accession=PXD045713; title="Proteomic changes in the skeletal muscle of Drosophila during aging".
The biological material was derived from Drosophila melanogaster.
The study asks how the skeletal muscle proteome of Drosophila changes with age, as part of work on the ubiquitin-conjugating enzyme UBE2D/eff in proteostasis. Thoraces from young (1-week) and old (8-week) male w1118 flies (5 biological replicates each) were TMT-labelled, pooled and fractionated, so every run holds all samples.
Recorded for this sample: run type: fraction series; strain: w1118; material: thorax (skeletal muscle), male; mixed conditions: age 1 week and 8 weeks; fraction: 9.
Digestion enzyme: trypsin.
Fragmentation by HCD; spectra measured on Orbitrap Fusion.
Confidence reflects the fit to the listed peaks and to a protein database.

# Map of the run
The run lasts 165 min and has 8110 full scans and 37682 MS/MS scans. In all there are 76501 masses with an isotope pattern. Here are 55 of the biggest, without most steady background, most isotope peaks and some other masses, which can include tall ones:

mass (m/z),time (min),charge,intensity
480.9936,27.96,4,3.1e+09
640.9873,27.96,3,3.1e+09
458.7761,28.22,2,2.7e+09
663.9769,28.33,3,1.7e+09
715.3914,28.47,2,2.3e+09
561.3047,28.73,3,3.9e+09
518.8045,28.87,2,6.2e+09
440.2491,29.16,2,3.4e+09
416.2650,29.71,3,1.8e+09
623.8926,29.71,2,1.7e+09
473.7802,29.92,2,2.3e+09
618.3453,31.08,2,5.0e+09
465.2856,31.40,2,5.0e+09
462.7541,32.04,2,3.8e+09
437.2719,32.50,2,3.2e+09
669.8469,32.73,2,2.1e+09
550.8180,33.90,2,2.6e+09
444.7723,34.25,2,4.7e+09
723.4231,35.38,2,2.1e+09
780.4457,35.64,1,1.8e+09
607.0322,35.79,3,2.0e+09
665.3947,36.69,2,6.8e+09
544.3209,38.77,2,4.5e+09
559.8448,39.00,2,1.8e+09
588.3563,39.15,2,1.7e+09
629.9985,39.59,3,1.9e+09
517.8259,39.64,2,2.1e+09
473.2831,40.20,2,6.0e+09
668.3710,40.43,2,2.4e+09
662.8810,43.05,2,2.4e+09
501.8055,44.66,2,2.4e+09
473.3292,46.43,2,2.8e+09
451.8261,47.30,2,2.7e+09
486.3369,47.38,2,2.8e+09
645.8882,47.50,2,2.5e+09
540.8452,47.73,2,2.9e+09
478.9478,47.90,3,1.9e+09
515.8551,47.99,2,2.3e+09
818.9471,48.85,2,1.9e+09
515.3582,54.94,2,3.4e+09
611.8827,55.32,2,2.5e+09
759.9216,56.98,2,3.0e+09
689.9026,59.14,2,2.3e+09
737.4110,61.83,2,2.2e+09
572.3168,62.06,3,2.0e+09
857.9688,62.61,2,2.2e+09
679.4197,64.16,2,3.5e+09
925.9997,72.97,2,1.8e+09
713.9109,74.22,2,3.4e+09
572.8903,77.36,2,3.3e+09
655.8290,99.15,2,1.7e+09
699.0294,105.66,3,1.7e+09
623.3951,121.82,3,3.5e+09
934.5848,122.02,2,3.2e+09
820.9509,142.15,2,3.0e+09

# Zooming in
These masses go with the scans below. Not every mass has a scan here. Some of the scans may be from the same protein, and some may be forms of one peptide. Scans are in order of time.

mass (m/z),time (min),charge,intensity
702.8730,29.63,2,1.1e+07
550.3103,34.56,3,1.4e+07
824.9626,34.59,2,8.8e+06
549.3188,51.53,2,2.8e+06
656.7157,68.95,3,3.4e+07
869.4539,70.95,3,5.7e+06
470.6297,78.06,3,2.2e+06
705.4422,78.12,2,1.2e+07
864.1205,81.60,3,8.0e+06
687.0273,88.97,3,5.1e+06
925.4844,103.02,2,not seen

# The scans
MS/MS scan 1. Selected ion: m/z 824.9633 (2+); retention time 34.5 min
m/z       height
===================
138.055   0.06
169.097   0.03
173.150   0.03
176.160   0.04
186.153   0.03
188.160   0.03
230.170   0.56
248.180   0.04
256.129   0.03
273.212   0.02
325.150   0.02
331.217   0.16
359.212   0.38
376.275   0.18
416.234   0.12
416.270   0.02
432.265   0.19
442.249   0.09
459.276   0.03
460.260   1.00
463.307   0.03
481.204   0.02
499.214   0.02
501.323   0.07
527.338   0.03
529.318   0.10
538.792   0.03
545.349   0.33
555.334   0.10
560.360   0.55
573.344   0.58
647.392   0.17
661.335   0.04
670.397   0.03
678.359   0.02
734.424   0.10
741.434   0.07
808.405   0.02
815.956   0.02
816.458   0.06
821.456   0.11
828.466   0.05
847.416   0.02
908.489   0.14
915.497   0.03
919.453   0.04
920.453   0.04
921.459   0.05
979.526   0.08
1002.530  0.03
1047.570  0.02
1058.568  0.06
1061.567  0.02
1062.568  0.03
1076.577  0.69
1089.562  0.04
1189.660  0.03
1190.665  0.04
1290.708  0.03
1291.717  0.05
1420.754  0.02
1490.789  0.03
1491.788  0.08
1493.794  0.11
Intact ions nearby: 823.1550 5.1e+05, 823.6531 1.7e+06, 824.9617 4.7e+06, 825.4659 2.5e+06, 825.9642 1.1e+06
Assignments: 169.097 -> int PA, 230.170 -> intact tag, 256.129 -> int PAS, 331.217 -> a1+, 359.212 -> b1+, 376.275 -> y1+, 432.265 -> a2+, 442.249 -> b2-H2O+, 460.260 -> b2+, 463.307 -> y2+, 538.792 -> y9++, 545.349 -> a3+, 555.334 -> b3-H2O+, 560.360 -> y3+, 573.344 -> b3+, 647.392 -> y4+, 670.397 -> b4+, 734.424 -> y5+, 741.434 -> b5+, 815.956 -> precursor-H2O++, 821.456 -> y6+, 828.466 -> b6+, 908.489 -> y7+, 915.497 -> b7+, 979.526 -> y8+, 1002.530 -> b8+, 1058.568 -> y9-H2O+, 1061.567 -> a9+, 1062.568 -> a9+ isotope, 1076.577 -> y9+, 1089.562 -> b9+, 1189.660 -> y10+, 1190.665 -> y10+ isotope, 1290.708 -> y11+, 1291.717 -> y11+ isotope
Proposed peptide: (tmt)-ETIPASSSSPSK(tmt)
Est. probability: 0.99

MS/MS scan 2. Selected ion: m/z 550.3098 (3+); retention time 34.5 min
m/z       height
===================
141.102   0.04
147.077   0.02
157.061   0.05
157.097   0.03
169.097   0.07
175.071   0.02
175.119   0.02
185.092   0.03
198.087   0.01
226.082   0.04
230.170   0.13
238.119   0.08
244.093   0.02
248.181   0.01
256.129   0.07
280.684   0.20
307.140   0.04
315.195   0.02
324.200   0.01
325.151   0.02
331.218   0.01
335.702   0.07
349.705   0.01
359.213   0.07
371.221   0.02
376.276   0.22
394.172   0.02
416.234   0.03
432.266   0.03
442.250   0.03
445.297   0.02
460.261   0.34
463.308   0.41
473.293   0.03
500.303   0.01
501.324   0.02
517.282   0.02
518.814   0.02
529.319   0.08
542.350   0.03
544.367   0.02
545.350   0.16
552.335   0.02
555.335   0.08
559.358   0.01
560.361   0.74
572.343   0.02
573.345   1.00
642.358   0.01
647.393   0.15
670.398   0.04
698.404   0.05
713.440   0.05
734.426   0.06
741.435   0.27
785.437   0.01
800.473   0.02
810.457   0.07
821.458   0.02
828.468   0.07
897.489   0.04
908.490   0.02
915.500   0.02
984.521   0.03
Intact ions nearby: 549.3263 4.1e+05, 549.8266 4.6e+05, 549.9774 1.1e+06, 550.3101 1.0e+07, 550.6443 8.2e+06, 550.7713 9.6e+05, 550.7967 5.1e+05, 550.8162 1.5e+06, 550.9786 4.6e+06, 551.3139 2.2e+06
The same neutral mass as scan 1, in a different charge state and at about the same time. Recurring here: that scan's b7+, y1+, y2+, y3+, y4+, y5+, y6+ and y7+.
Assignments: 141.102 -> int PA-CO, 147.077 -> int SS-CO, 157.061 -> int SS-H2O, 157.097 -> int SP-CO, 169.097 -> int PA, 175.071 -> int SS, 185.092 -> int SP, 230.170 -> intact tag, 238.119 -> int PAS-H2O, 256.129 -> int PAS, 280.684 -> y3++, 315.195 -> y4-H2O++, 324.200 -> y4++, 331.218 -> a1+, 359.213 -> b1+, 376.276 -> y1+, 432.266 -> a2+, 442.250 -> b2-H2O+, 445.297 -> y2-H2O+, 460.261 -> b2+, 463.308 -> y2+, 542.350 -> y3-H2O+, 545.350 -> a3+, 555.335 -> b3-H2O+, 560.361 -> y3+, 573.345 -> b3+, 647.393 -> y4+, 670.398 -> b4+, 713.440 -> a5+, 734.426 -> y5+, 741.435 -> b5+, 800.473 -> a6+, 810.457 -> b6-H2O+, 821.458 -> y6+, 828.468 -> b6+, 897.489 -> b7-H2O+, 908.490 -> y7+, 915.500 -> b7+, 984.521 -> b8-H2O+
Proposed peptide: (tmt)-ETIPASSSSPSK(tmt)
Est. probability: 0.99

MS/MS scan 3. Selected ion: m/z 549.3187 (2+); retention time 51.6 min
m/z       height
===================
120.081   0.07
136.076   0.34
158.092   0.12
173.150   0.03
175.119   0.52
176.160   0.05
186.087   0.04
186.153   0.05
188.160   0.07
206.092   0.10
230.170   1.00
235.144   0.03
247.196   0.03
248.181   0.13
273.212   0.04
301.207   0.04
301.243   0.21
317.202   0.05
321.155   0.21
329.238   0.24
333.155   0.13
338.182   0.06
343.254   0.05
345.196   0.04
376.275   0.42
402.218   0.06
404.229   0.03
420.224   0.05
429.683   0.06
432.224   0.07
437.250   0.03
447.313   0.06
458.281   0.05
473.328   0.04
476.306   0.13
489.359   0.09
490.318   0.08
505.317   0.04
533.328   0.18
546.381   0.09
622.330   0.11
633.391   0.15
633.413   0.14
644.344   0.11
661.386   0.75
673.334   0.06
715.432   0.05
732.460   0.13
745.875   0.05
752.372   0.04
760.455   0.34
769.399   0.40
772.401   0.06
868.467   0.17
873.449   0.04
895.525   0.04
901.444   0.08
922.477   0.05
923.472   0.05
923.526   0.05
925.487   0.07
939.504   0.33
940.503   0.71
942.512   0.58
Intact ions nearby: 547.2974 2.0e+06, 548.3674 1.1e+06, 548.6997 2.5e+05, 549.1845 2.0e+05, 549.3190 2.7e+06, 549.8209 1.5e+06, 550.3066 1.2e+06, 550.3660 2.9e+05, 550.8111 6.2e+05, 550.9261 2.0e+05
Assignments: 120.081 -> Imm-F, 136.076 -> Imm-Y, 158.092 -> y1-NH3+, 175.119 -> y1+, 230.170 -> intact tag, 301.243 -> a1+, 321.155 -> y2-NH3+, 329.238 -> b1+, 333.155 -> int FGQ, 338.182 -> y2+, 420.224 -> y3-NH3+, 432.224 -> int FGQV, 437.250 -> y3+, 476.306 -> b2+, 533.328 -> b3+, 622.330 -> y5+, 633.391 -> a4+, 661.386 -> b4+, 732.460 -> a5+, 752.372 -> y6-NH3+, 760.455 -> b5+, 769.399 -> y6+, 895.525 -> a6+, 923.526 -> b6+
Proposed peptide: (tmt)-VFGQVYR
Est. probability: 0.99

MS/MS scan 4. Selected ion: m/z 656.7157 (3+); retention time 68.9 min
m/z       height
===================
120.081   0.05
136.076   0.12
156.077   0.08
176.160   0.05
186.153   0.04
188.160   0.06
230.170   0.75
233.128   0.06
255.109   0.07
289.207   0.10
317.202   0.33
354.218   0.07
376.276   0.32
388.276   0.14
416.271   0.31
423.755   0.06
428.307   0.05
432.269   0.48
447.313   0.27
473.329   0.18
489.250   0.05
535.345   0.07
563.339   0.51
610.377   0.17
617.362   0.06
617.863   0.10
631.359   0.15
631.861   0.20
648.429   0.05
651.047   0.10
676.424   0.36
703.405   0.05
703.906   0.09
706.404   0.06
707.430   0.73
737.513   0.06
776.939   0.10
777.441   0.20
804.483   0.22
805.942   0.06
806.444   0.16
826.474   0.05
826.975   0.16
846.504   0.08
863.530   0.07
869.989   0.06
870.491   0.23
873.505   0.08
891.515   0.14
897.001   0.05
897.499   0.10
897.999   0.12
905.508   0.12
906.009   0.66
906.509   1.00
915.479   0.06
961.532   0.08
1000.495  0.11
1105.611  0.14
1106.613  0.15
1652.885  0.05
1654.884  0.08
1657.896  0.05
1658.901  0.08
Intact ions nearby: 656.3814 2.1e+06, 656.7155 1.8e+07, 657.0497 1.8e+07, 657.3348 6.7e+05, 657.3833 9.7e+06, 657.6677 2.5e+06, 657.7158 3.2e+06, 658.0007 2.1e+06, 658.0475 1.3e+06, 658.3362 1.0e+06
Assignments: 120.081 -> Imm-F, 136.076 -> Imm-Y, 230.170 -> intact tag, 289.207 -> a1+, 317.202 -> b1+, 354.218 -> y4++, 376.276 -> y1+, 388.276 -> a2+, 416.271 -> b2+, 423.755 -> y5-NH3++, 432.269 -> y5++, 447.313 -> y2+, 535.345 -> a3+, 563.339 -> b3+, 610.377 -> y3+, 631.359 -> b9++, 631.861 -> b9++ isotope, 648.429 -> a4+, 676.424 -> b4+, 703.405 -> y10++, 707.430 -> y4+, 776.939 -> y11++, 804.483 -> b5+, 826.474 -> y12++, 846.504 -> y5-NH3+, 863.530 -> y5+, 873.505 -> b6-H2O+, 891.515 -> b6+, 961.532 -> y6-NH3+, 1105.611 -> b8+, 1106.613 -> b8+ isotope
Proposed peptide: (tmt)-SVFLQSVDRPYAK(tmt)
Est. probability: 0.99

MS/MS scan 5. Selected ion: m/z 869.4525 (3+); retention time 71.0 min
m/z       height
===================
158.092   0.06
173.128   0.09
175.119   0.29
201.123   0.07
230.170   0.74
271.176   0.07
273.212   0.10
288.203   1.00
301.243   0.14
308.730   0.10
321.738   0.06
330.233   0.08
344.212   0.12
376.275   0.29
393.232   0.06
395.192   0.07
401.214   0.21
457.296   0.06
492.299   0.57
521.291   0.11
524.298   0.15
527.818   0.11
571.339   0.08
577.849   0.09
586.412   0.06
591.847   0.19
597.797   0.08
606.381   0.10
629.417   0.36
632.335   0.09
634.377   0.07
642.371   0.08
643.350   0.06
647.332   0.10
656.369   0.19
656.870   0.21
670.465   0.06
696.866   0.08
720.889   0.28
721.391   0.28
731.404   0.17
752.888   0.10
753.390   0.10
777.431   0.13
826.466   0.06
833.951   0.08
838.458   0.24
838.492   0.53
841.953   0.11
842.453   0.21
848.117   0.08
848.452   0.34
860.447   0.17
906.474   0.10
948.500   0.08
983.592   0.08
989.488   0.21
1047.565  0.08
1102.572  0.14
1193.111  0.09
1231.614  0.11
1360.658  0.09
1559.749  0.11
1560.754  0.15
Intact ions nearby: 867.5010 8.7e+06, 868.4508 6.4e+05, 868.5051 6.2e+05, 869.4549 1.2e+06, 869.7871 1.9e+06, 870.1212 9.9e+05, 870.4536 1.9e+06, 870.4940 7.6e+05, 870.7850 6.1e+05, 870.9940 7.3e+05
Assignments: 158.092 -> y1-NH3+, 175.119 -> y1+, 230.170 -> intact tag, 271.176 -> y2-NH3+, 288.203 -> y2+, 524.298 -> b5++, 632.335 -> y5+, 670.465 -> b2-CH4SO+, 731.404 -> y6+, 752.888 -> b9++, 753.390 -> b9++ isotope, 848.117 -> precursor-CH4SO+++, 860.447 -> y7+, 983.592 -> b5-CH4SO+, 989.488 -> y8+, 1102.572 -> y9+, 1231.614 -> y10+, 1360.658 -> y11+, 1559.749 -> y13+, 1560.754 -> y13+ isotope
Proposed peptide: (tmt)-M(ox)K(tmt)PTDAQEELEEVQTDLR
Est. probability: 0.99

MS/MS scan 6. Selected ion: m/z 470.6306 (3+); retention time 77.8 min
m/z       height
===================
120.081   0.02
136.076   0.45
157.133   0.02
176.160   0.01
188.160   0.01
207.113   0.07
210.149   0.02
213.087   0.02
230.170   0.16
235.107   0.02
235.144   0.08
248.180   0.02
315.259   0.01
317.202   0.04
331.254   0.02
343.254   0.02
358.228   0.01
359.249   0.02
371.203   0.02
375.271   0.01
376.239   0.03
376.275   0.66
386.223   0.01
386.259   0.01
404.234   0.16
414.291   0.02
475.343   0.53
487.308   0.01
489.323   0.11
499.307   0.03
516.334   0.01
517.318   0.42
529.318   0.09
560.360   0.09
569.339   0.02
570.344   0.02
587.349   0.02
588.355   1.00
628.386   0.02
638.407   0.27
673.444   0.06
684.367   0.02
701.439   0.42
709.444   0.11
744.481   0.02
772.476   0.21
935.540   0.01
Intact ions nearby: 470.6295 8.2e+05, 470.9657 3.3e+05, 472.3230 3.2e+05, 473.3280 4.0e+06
Assignments: 136.076 -> Imm-Y, 207.113 -> int AY-CO, 230.170 -> intact tag, 235.107 -> int AY, 317.202 -> b1+, 359.249 -> y1-NH3+, 376.239 -> a2+, 376.275 -> y1+, 386.223 -> b2-H2O+, 404.234 -> b2+, 475.343 -> y2+, 489.323 -> a3+, 499.307 -> b3-H2O+, 517.318 -> b3+, 560.360 -> a4+, 570.344 -> b4-H2O+, 588.355 -> b4+, 638.407 -> y3+, 673.444 -> a5+, 701.439 -> b5+, 709.444 -> y4+, 744.481 -> a6+, 772.476 -> b6+, 935.540 -> b7+
Proposed peptide: (tmt)-SSLALAYVK(tmt)
Est. probability: 0.99

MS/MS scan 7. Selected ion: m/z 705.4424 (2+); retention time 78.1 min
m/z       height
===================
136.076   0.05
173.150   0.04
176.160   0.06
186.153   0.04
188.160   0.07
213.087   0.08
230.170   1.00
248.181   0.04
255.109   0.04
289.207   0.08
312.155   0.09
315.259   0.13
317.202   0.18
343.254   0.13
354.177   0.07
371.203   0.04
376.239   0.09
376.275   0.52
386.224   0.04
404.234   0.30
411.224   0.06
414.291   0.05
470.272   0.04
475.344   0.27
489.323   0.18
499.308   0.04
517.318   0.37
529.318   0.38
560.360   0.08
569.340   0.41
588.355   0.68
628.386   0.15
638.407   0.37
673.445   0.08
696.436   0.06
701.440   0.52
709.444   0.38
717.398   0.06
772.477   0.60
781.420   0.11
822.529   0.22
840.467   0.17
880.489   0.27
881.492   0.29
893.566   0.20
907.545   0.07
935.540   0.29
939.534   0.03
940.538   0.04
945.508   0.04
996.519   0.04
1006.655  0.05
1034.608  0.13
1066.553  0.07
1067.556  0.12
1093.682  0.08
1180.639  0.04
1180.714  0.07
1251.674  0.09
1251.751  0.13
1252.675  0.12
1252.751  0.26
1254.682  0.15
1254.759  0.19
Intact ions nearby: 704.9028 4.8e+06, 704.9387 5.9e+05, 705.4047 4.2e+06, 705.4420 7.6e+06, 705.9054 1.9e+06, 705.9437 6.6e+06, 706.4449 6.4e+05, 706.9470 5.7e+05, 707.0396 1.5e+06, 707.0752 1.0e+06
The same neutral mass as scan 6, at another charge and at about the same time. Shared peaks include that scan's b4+, b5+, b6+, b7+, y1+, y2+, y3+ and y4+.
Assignments: 136.076 -> Imm-Y, 230.170 -> intact tag, 289.207 -> a1+, 317.202 -> b1+, 376.239 -> a2+, 376.275 -> y1+, 386.224 -> b2-H2O+, 404.234 -> b2+, 475.344 -> y2+, 489.323 -> a3+, 499.308 -> b3-H2O+, 517.318 -> b3+, 560.360 -> a4+, 588.355 -> b4+, 638.407 -> y3+, 673.445 -> a5+, 696.436 -> precursor-H2O++, 701.440 -> b5+, 709.444 -> y4+, 772.477 -> b6+, 822.529 -> y5+, 893.566 -> y6+, 907.545 -> a7+, 935.540 -> b7+, 1006.655 -> y7+, 1034.608 -> b8+, 1093.682 -> y8+
Proposed peptide: (tmt)-SSLALAYVK(tmt)
Est. probability: 0.99

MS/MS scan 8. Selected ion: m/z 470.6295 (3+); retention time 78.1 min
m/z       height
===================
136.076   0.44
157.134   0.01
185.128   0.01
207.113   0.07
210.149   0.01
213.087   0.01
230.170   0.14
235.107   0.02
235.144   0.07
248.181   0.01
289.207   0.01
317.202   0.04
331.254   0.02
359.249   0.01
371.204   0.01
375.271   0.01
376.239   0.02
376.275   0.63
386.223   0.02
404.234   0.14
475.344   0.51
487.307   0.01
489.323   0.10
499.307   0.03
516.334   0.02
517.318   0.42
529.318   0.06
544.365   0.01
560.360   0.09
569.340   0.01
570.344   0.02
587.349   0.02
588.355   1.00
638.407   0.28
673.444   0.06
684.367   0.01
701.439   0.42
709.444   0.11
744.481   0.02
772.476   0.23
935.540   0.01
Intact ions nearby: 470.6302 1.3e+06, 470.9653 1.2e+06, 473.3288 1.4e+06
The same precursor as scan 6 and at about the same time. Recurring here: that scan's b4+, b5+, b6+, b7+, y1+, y2+, y3+ and y4+.
Assignments: 136.076 -> Imm-Y, 157.134 -> int LA-CO, 185.128 -> int LA, 207.113 -> int AY-CO, 230.170 -> intact tag, 235.107 -> int AY, 289.207 -> a1+, 317.202 -> b1+, 359.249 -> y1-NH3+, 376.239 -> a2+, 376.275 -> y1+, 386.223 -> b2-H2O+, 404.234 -> b2+, 475.344 -> y2+, 489.323 -> a3+, 499.307 -> b3-H2O+, 517.318 -> b3+, 560.360 -> a4+, 570.344 -> b4-H2O+, 588.355 -> b4+, 638.407 -> y3+, 673.444 -> a5+, 701.439 -> b5+, 709.444 -> y4+, 744.481 -> a6+, 772.476 -> b6+, 935.540 -> b7+
Proposed peptide: (tmt)-SSLALAYVK(tmt)
Est. probability: 0.99

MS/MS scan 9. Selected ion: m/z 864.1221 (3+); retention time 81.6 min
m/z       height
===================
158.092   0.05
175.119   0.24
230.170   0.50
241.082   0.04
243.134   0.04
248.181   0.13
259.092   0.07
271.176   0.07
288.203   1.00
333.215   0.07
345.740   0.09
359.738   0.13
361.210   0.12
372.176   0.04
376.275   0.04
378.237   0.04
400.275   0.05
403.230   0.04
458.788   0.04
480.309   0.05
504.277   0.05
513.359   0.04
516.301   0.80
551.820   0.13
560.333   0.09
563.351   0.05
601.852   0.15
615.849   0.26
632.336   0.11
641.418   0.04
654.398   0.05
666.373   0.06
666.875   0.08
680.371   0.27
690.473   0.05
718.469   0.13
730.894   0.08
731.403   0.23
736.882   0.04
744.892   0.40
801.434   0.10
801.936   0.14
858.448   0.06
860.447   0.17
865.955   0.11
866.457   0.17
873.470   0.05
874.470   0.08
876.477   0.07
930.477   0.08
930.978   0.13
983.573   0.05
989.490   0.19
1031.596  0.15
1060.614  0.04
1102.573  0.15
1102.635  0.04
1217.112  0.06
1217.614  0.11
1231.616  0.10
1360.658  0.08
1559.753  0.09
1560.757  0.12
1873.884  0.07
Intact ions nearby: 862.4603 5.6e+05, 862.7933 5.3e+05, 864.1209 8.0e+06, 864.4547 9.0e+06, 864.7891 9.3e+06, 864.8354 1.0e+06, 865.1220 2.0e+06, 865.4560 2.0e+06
Compared with scan 5, the neutral mass is about 15.99 Da lighter. Shared peaks include that scan's y5+, y6+, y7+, y8+, y9+, y10+, y11+ and y13+. Shifted by that mass, divided by the ion's charge: that scan's b5++ to 516.301, b9++ to 744.892.
Assignments: 158.092 -> y1-NH3+, 175.119 -> y1+, 230.170 -> intact tag, 241.082 -> int EE-H2O, 243.134 -> int EL, 259.092 -> int EE, 271.176 -> y2-NH3+, 288.203 -> y2+, 333.215 -> a1+, 359.738 -> b2++, 361.210 -> b1+, 372.176 -> int EEL, 403.230 -> y3+, 458.788 -> b4++, 504.277 -> y4+, 516.301 -> b5++, 551.820 -> b6++, 615.849 -> b7++, 632.336 -> y5+, 680.371 -> b8++, 690.473 -> a2+, 718.469 -> b2+, 731.403 -> y6+, 744.892 -> b9++, 801.434 -> b10++, 801.936 -> b10++ isotope, 858.448 -> precursor-NH3+++, 860.447 -> y7+, 865.955 -> b11++, 866.457 -> b11++ isotope, 930.477 -> b12++, 930.978 -> b12++ isotope, 989.490 -> y8+, 1031.596 -> b5+, 1102.573 -> y9+, 1102.635 -> b6+, 1231.616 -> y10+, 1360.658 -> y11+, 1559.753 -> y13+, 1560.757 -> y13+ isotope
Proposed peptide: (tmt)-MK(tmt)PTDAQEELEEVQTDLR
Est. probability: 0.99

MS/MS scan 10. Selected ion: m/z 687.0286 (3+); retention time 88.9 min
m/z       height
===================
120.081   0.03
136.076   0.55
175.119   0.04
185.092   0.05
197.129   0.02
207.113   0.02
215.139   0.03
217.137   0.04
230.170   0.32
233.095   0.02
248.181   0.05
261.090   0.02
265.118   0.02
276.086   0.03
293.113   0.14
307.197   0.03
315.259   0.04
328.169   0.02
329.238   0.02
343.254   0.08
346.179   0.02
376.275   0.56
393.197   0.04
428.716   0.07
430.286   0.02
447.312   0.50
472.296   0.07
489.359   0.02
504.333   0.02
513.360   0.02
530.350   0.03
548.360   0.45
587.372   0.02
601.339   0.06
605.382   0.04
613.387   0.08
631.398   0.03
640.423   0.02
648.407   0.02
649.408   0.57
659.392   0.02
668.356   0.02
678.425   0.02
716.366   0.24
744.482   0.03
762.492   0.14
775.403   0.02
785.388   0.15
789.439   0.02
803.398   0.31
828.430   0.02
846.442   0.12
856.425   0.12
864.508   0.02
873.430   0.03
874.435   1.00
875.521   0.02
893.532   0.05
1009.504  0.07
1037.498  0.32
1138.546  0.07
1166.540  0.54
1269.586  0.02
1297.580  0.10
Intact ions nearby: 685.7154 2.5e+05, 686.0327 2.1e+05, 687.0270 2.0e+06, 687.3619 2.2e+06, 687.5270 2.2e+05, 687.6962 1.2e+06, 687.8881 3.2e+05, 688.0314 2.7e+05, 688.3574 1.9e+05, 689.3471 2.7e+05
Assignments: 136.076 -> Imm-Y, 197.129 -> int LT-H2O, 215.139 -> int LT, 230.170 -> intact tag, 233.095 -> int EM-CO, 261.090 -> int EM, 265.118 -> int YE-CO, 293.113 -> int YE, 315.259 -> a1+, 328.169 -> int MLT-H2O, 343.254 -> b1+, 346.179 -> int MLT, 376.275 -> y1+, 430.286 -> y2-NH3+, 447.312 -> y2+, 472.296 -> b2+, 530.350 -> y3-H2O+, 548.360 -> y3+, 601.339 -> b3+, 631.398 -> y4-H2O+, 649.408 -> y4+, 716.366 -> b4+, 744.482 -> y5-H2O+, 762.492 -> y5+, 775.403 -> a5+, 785.388 -> b5-H2O+, 803.398 -> b5+, 846.442 -> a6+, 856.425 -> b6-H2O+, 874.435 -> b6+, 875.521 -> y6-H2O+, 893.532 -> y6+, 1009.504 -> a7+, 1037.498 -> b7+, 1138.546 -> a8+, 1166.540 -> b8+, 1269.586 -> a9+, 1297.580 -> b9+
Proposed peptide: (tmt)-IEEDSAYEMLTTAK(tmt)
Est. probability: 0.99

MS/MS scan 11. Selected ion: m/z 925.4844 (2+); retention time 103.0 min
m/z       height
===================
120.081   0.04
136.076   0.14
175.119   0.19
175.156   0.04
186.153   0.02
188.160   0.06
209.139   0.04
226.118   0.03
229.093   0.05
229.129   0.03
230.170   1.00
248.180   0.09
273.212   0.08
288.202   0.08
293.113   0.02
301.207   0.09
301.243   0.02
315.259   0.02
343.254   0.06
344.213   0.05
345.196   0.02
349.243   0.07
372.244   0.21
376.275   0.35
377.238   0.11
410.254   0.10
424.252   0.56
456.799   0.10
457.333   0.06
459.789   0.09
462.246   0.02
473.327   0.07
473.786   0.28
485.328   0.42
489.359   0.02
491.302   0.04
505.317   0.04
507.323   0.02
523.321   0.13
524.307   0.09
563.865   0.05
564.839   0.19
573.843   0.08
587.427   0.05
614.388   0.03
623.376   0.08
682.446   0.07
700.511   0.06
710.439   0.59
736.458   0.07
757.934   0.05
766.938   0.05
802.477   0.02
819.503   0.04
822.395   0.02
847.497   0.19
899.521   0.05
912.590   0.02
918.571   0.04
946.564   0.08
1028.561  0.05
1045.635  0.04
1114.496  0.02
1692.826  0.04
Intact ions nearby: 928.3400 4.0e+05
Assignments: 120.081 -> Imm-F, 136.076 -> Imm-Y, 175.119 -> y1+, 229.129 -> y2-NH3+, 230.170 -> intact tag, 349.243 -> a1+, 377.238 -> b1+, 524.307 -> b2+, 623.376 -> b3+, 736.458 -> b4+, 822.395 -> y8+, 899.521 -> b5+, 1028.561 -> b6+, 1114.496 -> y10+
Proposed peptide: (tmt)-FFVLYEETSTSAAR
Est. probability: 0.80

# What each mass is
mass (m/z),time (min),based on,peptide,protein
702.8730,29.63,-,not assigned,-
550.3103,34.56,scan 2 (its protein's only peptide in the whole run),(tmt)-ETIPASSSSPSK(tmt),Pss (rests on one peptide)
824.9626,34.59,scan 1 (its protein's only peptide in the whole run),(tmt)-ETIPASSSSPSK(tmt),Pss (rests on one peptide)
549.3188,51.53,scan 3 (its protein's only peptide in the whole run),(tmt)-VFGQVYR,CheB42a (rests on one peptide)
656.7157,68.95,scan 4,(tmt)-SVFLQSVDRPYAK(tmt),Mtp
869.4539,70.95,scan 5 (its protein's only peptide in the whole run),(tmt)-M(ox)K(tmt)PTDAQEELEEVQTDLR,"Uncharacterized protein, isoform D (E1JIL1) (rests on one peptide)"
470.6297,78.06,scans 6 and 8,(tmt)-SSLALAYVK(tmt),Mtp
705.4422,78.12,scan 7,(tmt)-SSLALAYVK(tmt),Mtp
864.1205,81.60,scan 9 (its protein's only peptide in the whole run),(tmt)-MK(tmt)PTDAQEELEEVQTDLR,"Uncharacterized protein, isoform D (E1JIL1) (rests on one peptide)"
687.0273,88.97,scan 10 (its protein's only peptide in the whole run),(tmt)-IEEDSAYEMLTTAK(tmt),mRpL15 (rests on one peptide)
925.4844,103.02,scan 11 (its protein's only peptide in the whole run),(tmt)-FFVLYEETSTSAAR (uncertain),"chico, if the peptide is right (rests on one peptide)"

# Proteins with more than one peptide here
- Scans 4, 6, 7 and 8: 2 peptides of Microsomal triacylglycerol transfer protein (Mtp, Q9VIH3). These scans cover residues 309-317 and 842-854 of its 886 residues.